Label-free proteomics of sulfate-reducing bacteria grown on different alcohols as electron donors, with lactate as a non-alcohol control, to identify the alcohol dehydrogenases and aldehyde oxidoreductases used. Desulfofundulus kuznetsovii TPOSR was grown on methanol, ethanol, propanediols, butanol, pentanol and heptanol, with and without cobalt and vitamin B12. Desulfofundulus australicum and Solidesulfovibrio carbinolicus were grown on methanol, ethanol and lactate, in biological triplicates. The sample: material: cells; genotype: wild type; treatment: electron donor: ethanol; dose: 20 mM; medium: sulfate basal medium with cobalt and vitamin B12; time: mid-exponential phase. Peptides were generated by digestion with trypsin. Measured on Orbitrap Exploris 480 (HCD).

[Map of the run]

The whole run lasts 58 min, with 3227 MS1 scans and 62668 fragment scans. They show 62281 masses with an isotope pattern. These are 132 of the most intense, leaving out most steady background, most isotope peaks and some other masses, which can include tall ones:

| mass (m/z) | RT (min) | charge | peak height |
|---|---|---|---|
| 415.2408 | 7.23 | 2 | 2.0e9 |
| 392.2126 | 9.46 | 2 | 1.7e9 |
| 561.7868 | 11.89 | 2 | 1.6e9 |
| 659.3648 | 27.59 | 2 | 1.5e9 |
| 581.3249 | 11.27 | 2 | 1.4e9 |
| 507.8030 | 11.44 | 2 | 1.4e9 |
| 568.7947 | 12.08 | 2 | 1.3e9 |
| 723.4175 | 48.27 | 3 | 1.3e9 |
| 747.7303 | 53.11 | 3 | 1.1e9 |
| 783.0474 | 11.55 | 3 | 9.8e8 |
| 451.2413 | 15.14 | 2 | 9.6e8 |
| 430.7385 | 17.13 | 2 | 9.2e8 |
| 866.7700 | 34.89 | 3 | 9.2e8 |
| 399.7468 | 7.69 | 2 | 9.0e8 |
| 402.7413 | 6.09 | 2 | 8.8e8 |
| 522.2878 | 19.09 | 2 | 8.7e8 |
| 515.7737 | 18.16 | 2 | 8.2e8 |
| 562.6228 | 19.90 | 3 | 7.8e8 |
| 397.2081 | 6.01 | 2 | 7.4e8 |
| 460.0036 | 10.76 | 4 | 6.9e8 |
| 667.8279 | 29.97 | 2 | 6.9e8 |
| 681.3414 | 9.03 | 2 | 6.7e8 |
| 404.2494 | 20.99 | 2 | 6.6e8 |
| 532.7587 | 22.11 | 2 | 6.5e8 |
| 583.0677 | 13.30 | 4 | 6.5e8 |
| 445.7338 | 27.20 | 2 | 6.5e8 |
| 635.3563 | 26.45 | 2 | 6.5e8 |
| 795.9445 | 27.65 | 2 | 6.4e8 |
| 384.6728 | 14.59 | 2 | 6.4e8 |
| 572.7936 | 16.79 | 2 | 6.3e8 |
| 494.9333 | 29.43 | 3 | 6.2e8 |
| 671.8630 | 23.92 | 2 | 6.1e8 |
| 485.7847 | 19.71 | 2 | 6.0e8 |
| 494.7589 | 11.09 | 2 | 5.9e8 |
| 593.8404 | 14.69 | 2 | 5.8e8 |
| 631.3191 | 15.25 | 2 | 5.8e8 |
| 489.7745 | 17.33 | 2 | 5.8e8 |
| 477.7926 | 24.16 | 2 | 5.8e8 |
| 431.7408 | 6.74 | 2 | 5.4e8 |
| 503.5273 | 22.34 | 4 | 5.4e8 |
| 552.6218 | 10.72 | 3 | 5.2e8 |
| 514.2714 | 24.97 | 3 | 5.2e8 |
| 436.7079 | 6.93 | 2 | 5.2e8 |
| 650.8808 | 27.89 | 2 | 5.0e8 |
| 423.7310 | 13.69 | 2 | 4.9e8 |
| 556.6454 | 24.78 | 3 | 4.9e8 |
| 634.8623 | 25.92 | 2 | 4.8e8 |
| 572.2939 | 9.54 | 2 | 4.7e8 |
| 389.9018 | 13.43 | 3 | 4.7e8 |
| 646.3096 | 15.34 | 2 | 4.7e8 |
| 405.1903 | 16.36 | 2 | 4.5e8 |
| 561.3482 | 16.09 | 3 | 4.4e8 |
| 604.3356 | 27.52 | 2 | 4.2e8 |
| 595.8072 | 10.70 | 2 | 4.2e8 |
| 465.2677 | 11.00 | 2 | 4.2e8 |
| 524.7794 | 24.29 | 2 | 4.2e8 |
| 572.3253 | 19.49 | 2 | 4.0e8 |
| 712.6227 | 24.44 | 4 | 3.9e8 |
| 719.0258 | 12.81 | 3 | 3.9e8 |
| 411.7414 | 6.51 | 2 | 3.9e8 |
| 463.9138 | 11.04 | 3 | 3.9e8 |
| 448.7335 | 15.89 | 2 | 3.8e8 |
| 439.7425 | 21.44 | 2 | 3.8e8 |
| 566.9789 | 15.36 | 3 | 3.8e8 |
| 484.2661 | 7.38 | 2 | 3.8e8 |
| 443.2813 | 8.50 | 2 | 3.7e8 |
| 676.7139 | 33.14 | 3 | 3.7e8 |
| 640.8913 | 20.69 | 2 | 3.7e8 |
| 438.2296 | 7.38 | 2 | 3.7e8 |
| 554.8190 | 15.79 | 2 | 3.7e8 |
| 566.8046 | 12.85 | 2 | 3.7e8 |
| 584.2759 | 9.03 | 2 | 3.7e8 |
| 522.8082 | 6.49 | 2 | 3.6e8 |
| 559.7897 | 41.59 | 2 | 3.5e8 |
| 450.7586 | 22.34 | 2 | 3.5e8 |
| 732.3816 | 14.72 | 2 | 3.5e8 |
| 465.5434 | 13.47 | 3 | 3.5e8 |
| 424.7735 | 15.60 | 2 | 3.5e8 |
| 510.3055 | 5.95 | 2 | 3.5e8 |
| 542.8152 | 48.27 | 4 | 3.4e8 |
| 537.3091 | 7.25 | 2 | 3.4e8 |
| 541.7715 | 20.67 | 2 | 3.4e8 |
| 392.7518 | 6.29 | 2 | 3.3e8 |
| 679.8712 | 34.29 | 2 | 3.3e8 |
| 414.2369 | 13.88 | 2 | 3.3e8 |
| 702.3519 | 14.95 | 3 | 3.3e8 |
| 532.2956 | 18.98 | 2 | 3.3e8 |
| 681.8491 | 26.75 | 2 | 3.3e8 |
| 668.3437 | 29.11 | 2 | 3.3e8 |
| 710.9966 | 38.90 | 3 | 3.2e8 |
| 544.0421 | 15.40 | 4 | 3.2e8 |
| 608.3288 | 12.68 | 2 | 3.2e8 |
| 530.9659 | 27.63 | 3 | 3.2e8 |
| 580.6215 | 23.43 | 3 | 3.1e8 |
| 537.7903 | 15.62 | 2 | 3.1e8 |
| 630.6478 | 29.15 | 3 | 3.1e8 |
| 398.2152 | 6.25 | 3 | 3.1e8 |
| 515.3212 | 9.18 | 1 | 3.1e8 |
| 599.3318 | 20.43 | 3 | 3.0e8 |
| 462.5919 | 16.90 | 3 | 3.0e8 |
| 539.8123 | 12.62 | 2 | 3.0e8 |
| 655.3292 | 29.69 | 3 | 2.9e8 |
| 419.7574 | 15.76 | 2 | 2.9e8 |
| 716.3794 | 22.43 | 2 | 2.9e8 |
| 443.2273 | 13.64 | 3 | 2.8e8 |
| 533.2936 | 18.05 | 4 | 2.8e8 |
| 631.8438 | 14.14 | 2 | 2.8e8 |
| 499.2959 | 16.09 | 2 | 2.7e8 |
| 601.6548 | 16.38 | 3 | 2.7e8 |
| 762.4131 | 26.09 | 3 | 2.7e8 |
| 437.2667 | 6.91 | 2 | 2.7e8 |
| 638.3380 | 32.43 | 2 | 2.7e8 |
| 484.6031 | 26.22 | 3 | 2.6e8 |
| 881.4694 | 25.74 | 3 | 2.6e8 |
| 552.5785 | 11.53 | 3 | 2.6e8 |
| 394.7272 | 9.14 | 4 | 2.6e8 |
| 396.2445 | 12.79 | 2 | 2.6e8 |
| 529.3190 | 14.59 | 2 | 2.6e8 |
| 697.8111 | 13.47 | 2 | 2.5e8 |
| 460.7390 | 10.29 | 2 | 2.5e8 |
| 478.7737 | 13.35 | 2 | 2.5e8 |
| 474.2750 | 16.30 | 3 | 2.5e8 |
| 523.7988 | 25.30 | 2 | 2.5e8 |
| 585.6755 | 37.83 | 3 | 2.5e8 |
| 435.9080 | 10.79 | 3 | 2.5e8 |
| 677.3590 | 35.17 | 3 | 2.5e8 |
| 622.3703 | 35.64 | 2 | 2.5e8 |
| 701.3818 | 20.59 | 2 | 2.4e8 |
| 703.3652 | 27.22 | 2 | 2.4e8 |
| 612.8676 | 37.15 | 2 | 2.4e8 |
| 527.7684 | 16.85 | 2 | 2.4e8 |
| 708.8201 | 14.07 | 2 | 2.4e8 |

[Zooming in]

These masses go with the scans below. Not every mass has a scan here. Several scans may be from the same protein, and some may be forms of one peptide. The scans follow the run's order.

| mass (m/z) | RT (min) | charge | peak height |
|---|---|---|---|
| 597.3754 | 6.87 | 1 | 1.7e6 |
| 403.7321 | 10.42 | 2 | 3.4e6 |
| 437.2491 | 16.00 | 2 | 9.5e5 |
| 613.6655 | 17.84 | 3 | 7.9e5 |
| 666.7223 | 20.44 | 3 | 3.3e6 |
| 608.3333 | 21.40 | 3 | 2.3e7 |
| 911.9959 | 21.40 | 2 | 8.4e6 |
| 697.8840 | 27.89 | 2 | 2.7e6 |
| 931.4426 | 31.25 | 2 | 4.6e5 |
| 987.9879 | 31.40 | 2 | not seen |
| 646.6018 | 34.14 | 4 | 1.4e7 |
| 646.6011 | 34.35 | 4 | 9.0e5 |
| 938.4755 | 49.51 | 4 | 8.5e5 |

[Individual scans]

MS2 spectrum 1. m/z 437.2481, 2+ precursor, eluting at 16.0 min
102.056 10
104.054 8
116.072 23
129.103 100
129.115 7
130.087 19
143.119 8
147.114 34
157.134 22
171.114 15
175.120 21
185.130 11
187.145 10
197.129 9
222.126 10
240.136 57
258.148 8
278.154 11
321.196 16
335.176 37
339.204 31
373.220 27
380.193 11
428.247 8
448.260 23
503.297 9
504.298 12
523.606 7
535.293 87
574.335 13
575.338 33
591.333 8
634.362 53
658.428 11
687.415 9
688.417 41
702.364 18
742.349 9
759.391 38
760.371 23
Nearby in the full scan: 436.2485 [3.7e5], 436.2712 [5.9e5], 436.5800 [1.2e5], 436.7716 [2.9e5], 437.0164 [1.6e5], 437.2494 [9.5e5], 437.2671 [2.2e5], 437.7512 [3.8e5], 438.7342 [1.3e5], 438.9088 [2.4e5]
Marked peaks: y1 at 147.114, y2 at 278.154, y3 at 335.176, y4 at 448.260, y5 at 535.293, y6 at 634.362, b2 at 240.136, b3 at 339.204, y1-18 at 129.103, y1-17 at 130.087, y7-17^2+ at 373.220, b2-18 at 222.126, b3-18 at 321.196, precursor-18^2+ at 428.247, LG-28 internal at 143.119, LG internal at 171.114, SLG internal at 258.148, immonium M at 104.054
First choice: [Gln->pyro-Glu]-QKVSLGMK
Estimated confidence: 0.99

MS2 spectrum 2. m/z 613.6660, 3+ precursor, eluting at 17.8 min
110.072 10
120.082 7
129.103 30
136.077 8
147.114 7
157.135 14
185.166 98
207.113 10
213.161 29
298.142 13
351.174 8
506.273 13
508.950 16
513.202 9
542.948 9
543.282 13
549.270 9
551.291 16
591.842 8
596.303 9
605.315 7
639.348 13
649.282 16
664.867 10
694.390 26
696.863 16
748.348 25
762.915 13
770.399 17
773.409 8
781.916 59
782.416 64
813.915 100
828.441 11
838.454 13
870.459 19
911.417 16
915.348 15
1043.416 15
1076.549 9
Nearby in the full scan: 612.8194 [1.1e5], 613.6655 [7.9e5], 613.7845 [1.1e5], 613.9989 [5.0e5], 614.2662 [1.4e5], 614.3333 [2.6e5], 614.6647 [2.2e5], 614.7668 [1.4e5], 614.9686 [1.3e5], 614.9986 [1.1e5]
Marked peaks: y1 at 147.114, y3 at 351.174, y5 at 551.291, y11^2+ at 639.348, y12^2+ at 696.863, y13^2+ at 770.399, y14^2+ at 813.915, y14^3+ at 542.948, y15^2+ at 870.459, b2 at 213.161, b14^2+ at 773.409, y1-18 at 129.103, y12-64^2+ at 664.867, y14-64^2+ at 781.916, y15-64^2+ at 838.454, a2 at 185.166, immonium F at 120.082, y14^3+ 13C at 543.282, y14-64^2+ 13C at 782.416
First choice: VLSFDQDKQKVSLGM[Oxidation]K
Estimated confidence: 0.99

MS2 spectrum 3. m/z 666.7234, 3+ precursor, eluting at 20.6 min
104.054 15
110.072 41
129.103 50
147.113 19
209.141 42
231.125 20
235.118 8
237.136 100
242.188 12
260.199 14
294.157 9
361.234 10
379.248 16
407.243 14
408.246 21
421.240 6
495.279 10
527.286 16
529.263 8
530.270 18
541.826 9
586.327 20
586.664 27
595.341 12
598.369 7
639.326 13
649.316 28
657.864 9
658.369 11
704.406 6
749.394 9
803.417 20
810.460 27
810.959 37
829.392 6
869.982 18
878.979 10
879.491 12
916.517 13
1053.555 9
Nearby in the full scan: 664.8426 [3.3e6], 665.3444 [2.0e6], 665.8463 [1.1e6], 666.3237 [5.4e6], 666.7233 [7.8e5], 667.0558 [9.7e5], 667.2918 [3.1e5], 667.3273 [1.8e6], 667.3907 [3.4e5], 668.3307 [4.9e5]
Marked peaks: y1 at 147.113, y2 at 260.199, y7 at 803.417, y8 at 916.517, y9 at 1053.555, y9^2+ at 527.286, y14^2+ at 810.460, y15^2+ at 878.979, y15^3+ at 586.327, b2 at 242.188, b3 at 379.248, b9^2+ at 541.826, b10^2+ at 598.369, b15^2+ at 869.982, y1-18 at 129.103, b3-18 at 361.234, VHLG internal at 407.243, immonium H at 110.072, y15^3+ 13C at 586.664, y14^2+ 13C at 810.959
First choice: IKHPKELVHLGDELELK
Estimated confidence: 0.90

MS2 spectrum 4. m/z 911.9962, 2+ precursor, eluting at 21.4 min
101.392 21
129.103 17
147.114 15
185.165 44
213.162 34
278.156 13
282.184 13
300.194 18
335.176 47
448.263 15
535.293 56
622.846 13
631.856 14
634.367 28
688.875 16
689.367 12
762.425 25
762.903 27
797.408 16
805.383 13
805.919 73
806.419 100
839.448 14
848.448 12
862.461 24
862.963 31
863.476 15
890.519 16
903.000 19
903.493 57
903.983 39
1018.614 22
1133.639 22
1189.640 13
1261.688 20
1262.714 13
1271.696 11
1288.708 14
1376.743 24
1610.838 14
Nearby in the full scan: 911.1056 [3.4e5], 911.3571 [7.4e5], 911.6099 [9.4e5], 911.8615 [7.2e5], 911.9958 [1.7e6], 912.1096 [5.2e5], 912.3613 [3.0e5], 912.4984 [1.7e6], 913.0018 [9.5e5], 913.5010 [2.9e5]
Compared with scan 2, this peptide measures about 16.00 Da lighter. The peaks in common include that scan's b2 and y1. Moved by the same mass, divided by the ion's charge: that scan's y3 to 335.176, y5 to 535.293, y12^2+ to 688.875, y14^2+ to 805.919, y15^2+ to 862.461.
Marked peaks: y1 at 147.114, y2 at 278.156, y3 at 335.176, y4 at 448.263, y5 at 535.293, y6 at 634.367, y8 at 890.519, y9 at 1018.614, y10 at 1133.639, y11 at 1261.688, y12 at 1376.743, y12^2+ at 688.875, y14 at 1610.838, y14^2+ at 805.919, y15^2+ at 862.461, b2 at 213.162, b3 at 300.194, b7 at 805.383, b10 at 1189.640, b11 at 1288.708, y1-18 at 129.103, y11-17^2+ at 622.846, y14-17^2+ at 797.408, b3-18 at 282.184, b11-17 at 1271.696, a2 at 185.165, precursor-18^2+ at 903.000, precursor-17^2+ at 903.493, y14^2+ 13C at 806.419, y15^2+ 13C at 862.963
First choice: VLSFDQDKQKVSLGMK
Estimated confidence: 0.99

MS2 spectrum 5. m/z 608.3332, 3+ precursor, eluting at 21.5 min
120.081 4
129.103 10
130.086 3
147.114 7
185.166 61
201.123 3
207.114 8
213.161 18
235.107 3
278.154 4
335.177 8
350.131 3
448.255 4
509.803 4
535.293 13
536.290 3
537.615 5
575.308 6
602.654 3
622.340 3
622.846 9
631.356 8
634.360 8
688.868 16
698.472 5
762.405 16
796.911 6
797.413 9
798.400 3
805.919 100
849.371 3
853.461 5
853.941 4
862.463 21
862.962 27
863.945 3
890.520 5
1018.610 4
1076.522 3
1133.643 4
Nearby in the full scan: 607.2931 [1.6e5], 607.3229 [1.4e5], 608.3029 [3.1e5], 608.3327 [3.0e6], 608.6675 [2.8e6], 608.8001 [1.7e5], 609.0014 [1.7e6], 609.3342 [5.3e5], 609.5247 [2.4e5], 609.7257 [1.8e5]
Same neutral mass as scan 4, at another charge and at about the same time. Recurring here: that scan's y5, y6, y8, y9, y10, y12^2+, y14^2+ and y15^2+.
Marked peaks: y1 at 147.114, y2 at 278.154, y3 at 335.177, y4 at 448.255, y5 at 535.293, y6 at 634.360, y8 at 890.520, y9 at 1018.610, y9^2+ at 509.803, y10 at 1133.643, y11^2+ at 631.356, y12^2+ at 688.868, y13^2+ at 762.405, y14^2+ at 805.919, y14^3+ at 537.615, y15^2+ at 862.463, y15^3+ at 575.308, b2 at 213.161, y1-18 at 129.103, y1-17 at 130.086, y11-18^2+ at 622.340, y11-17^2+ at 622.846, y14-18^2+ at 796.911, y14-17^2+ at 797.413, y15-18^2+ at 853.461, y15-17^2+ at 853.941, a2 at 185.166, precursor-17^3+ at 602.654, LS internal at 201.123, SF-28 internal at 207.114, SF internal at 235.107, immonium F at 120.081, y15^2+ 13C at 862.962
First choice: VLSFDQDKQKVSLGMK
Estimated confidence: 0.99

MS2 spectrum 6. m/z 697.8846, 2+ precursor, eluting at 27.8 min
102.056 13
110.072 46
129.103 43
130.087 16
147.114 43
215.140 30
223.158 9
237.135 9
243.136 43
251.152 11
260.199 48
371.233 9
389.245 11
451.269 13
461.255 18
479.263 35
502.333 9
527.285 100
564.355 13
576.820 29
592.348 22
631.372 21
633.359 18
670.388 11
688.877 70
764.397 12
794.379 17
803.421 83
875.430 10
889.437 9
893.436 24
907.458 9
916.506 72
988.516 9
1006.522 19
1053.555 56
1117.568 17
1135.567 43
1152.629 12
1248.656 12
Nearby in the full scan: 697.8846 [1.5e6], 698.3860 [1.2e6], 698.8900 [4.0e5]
Compared with scan 3, this peptide measures about 603.39 Da lighter. The peaks in common include scan 3's y1, y2, y7, y8, y9 and y9^2+.
Marked peaks: y1 at 147.114, y2 at 260.199, y3 at 389.245, y4 at 502.333, y5 at 631.372, y7 at 803.421, y8 at 916.506, y9 at 1053.555, y9^2+ at 527.285, y10 at 1152.629, y10^2+ at 576.820, y11^2+ at 633.359, b2 at 243.136, b4 at 479.263, b5 at 592.348, b7 at 764.397, b8 at 893.436, b9 at 1006.522, b10 at 1135.567, b11 at 1248.656, y1-18 at 129.103, y1-17 at 130.087, y3-18 at 371.233, b4-18 at 461.255, b8-18 at 875.430, b9-18 at 988.516, b10-18 at 1117.568, a1 at 102.056, a2 at 215.140, a4 at 451.269, a5 at 564.355, precursor-18^2+ at 688.877, HL-28 internal at 223.158, VH internal at 237.135, HL internal at 251.152, immonium H at 110.072
First choice: ELVHLGDELELK
Estimated confidence: 0.99

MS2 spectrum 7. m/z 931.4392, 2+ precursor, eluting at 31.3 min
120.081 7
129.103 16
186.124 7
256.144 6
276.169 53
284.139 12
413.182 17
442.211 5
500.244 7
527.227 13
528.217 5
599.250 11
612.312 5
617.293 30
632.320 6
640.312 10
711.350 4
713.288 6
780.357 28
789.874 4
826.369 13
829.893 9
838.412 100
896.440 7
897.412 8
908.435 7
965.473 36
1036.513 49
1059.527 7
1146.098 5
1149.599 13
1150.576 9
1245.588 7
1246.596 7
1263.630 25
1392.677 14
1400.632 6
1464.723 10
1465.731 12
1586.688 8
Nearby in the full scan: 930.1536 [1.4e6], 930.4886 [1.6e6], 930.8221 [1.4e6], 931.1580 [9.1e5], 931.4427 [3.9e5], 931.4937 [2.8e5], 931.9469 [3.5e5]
Marked peaks: y2 at 276.169, y5 at 617.293, y6 at 780.357, y7 at 908.435, y8 at 965.473, y9 at 1036.513, y10 at 1149.599, y11 at 1263.630, y11^2+ at 632.320, y12 at 1392.677, y13^2+ at 789.874, y14^2+ at 838.412, b5 at 599.250, b6 at 713.288, b7 at 826.369, b8 at 897.412, b11 at 1245.588, b14 at 1586.688, y11-17 at 1246.596, y14-17^2+ at 829.893, GK internal at 186.124, PW-28 internal at 256.144, PW internal at 284.139, PWE internal at 413.182, PWEN internal at 527.227, PWENI internal at 640.312, PWENIA internal at 711.350
First choice: ADPWENIAGKYPEDTR
Estimated confidence: 0.90

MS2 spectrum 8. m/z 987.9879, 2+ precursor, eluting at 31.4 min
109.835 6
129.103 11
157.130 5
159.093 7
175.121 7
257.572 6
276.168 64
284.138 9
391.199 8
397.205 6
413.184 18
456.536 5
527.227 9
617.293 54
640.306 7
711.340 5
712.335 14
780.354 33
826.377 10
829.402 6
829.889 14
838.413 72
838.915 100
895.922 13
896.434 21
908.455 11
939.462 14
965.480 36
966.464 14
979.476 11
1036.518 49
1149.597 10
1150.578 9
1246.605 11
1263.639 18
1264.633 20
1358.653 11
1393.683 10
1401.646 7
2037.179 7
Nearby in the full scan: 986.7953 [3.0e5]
Against scan 7, this peptide measures about 113.10 Da heavier. Shared peaks include scan 7's y5, y6, y7, y8, y9, y10, y11 and y14^2+. Shifted by that mass: scan 7's b5 to 712.335 (b6 here), b6 to 826.377 (b7 here), b7 to 939.462 (b8 here).
Marked peaks: y1 at 175.121, y2 at 276.168, y3 at 391.199, y5 at 617.293, y6 at 780.354, y7 at 908.455, y8 at 965.480, y9 at 1036.518, y10 at 1149.597, y11 at 1263.639, y14^2+ at 838.413, y15^2+ at 895.922, b4 at 397.205, b6 at 712.335, b7 at 826.377, b8 at 939.462, y11-17 at 1246.605, y14-18^2+ at 829.402, precursor-17^2+ at 979.476, PWE internal at 413.184, PWEN internal at 527.227, immonium W at 159.093, y14^2+ 13C at 838.915, y11 13C at 1264.633
First choice: IADPWENIAGKYPEDTR
Estimated confidence: 0.99

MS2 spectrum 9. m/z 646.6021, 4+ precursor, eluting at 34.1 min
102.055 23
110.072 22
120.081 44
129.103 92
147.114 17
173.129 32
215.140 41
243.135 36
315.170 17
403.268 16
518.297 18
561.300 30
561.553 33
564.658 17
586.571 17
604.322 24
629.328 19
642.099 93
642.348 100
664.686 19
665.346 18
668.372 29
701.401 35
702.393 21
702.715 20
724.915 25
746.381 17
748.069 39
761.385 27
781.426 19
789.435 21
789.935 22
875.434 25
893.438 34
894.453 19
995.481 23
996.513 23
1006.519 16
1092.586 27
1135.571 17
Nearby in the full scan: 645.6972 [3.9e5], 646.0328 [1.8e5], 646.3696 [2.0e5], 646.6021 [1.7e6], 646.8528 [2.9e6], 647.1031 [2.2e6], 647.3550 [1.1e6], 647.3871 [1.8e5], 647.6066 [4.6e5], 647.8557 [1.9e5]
Compared with scan 6, this peptide measures about 1188.62 Da heavier. Recurring here: scan 6's b2, b8, b9, b10 and y1.
Marked peaks: y1 at 147.114, y3 at 403.268, y4 at 518.297, y6 at 761.385, y8 at 995.481, y10^2+ at 604.322, y11^2+ at 668.372, y12^2+ at 724.915, y13^2+ at 789.435, y17^3+ at 664.686, y19^3+ at 748.069, y19^4+ at 561.300, b2 at 243.135, b8 at 893.438, b9 at 1006.519, b10 at 1135.571, y1-18 at 129.103, y5-17 at 629.328, y5-17^2+ at 315.170, b7-18 at 746.381, b8-18 at 875.434, a1 at 102.055, a2 at 215.140, precursor-18^4+ at 642.099, precursor-17^4+ at 642.348, immonium H at 110.072, immonium F at 120.081, y19^4+ 13C at 561.553, y13^2+ 13C at 789.935
First choice: ELVHLGDELELKVLSFDQDKQK
Estimated confidence: 0.99

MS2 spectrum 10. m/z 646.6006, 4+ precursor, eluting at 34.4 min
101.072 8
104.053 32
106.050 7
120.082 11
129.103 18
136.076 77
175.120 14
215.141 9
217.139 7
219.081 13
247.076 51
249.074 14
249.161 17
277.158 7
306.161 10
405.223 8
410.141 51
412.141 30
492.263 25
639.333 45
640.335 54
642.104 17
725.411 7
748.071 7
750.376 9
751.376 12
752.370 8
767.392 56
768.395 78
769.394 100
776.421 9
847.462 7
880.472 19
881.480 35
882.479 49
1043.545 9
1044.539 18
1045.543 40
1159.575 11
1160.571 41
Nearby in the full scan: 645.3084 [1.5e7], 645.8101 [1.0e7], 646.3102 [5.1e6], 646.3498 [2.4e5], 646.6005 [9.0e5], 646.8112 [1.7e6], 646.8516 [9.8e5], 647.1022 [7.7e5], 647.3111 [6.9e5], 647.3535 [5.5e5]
Marked peaks: y19^3+ at 748.071, y1-18 at 129.103, y18-17^2+ at 1044.539, a2 at 215.141, precursor-18^4+ at 642.104, immonium Q at 101.072, immonium F at 120.082
First choice: ELVHLGDELELKVLSFDQDKQK
Estimated confidence: 0.60
Lower-ranked matches: other (0.40)
Probable second peptide in the scan: MDYLQFSVMR/2 at m/z 645.31, with y1 at 175.120, b2 at 247.076, y2 at 306.161, b3 at 410.141, y4 at 492.263, y5 at 639.333, y6 at 767.392, y7 at 880.472

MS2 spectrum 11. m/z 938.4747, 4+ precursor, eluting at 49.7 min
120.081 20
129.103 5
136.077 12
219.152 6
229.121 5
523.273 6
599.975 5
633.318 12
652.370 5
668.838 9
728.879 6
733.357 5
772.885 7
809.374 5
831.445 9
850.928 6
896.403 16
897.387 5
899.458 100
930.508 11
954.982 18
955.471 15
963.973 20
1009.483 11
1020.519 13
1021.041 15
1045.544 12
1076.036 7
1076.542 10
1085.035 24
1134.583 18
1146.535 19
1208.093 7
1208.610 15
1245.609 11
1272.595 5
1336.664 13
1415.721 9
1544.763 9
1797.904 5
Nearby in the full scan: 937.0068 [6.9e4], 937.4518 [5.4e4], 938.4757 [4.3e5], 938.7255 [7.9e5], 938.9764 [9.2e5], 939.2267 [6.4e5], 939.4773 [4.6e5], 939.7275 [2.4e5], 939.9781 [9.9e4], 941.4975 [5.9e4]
Marked peaks: y6 at 809.374, y7 at 896.403, y8 at 1009.483, y9 at 1146.535, y10 at 1245.609, y12 at 1415.721, y13 at 1544.763, y13^2+ at 772.885, y15^2+ at 850.928, y16 at 1797.904, y16^2+ at 899.458, y16^3+ at 599.975, y17^2+ at 963.973, y18^2+ at 1020.519, y19^2+ at 1085.035, y20^2+ at 1134.583, y21^2+ at 1208.093, b8 at 831.445, b9 at 930.508, b10 at 1045.544, b10^2+ at 523.273, b11 at 1208.610, b12^2+ at 633.318, b13 at 1336.664, b13^2+ at 668.838, y17-18^2+ at 954.982, y17-17^2+ at 955.471, y19-18^2+ at 1076.036, y19-17^2+ at 1076.542, b14-18^2+ at 733.357, VE internal at 229.121, immonium F at 120.081, immonium Y at 136.077
First choice: MSGKVTNLVDYGAFVELEPGVEGLVHISEMSWTR
Estimated confidence: 0.99

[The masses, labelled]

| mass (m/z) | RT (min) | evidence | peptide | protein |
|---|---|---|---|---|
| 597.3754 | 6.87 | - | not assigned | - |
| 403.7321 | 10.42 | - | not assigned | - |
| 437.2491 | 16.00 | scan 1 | [Gln->pyro-Glu]-QKVSLGMK | Small ribosomal subunit protein bS1 (A0A4P6HG13) |
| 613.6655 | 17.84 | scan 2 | VLSFDQDKQKVSLGM[Oxidation]K | Small ribosomal subunit protein bS1 (A0A4P6HG13) |
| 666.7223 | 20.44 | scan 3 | IKHPKELVHLGDELELK | Small ribosomal subunit protein bS1 (A0A4P6HG13) |
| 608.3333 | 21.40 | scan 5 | VLSFDQDKQKVSLGMK | Small ribosomal subunit protein bS1 (A0A4P6HG13) |
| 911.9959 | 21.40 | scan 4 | VLSFDQDKQKVSLGMK | Small ribosomal subunit protein bS1 (A0A4P6HG13) |
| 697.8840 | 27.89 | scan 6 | ELVHLGDELELK | Small ribosomal subunit protein bS1 (A0A4P6HG13) |
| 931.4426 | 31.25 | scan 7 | ADPWENIAGKYPEDTR | Small ribosomal subunit protein bS1 (A0A4P6HG13) |
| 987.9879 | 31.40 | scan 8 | IADPWENIAGKYPEDTR | Small ribosomal subunit protein bS1 (A0A4P6HG13) |
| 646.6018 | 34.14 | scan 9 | ELVHLGDELELKVLSFDQDKQK | Small ribosomal subunit protein bS1 (A0A4P6HG13) |
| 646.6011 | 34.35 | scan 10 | ELVHLGDELELKVLSFDQDKQK (uncertain) | Small ribosomal subunit protein bS1 (A0A4P6HG13), if the peptide is right |
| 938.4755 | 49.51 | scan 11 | MSGKVTNLVDYGAFVELEPGVEGLVHISEMSWTR | Small ribosomal subunit protein bS1 (A0A4P6HG13) |

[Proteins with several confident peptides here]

- Scans 1, 2, 3, 4, 5, 6, 7, 8, 9 and 11: 8 peptides of Small ribosomal subunit protein bS1 (C3Y92_01540, A0A4P6HG13, Solidesulfovibrio carbinolicus). These scans cover residues 244-276 and 279-329 of its 576 residues. Scan 10 may belong here too.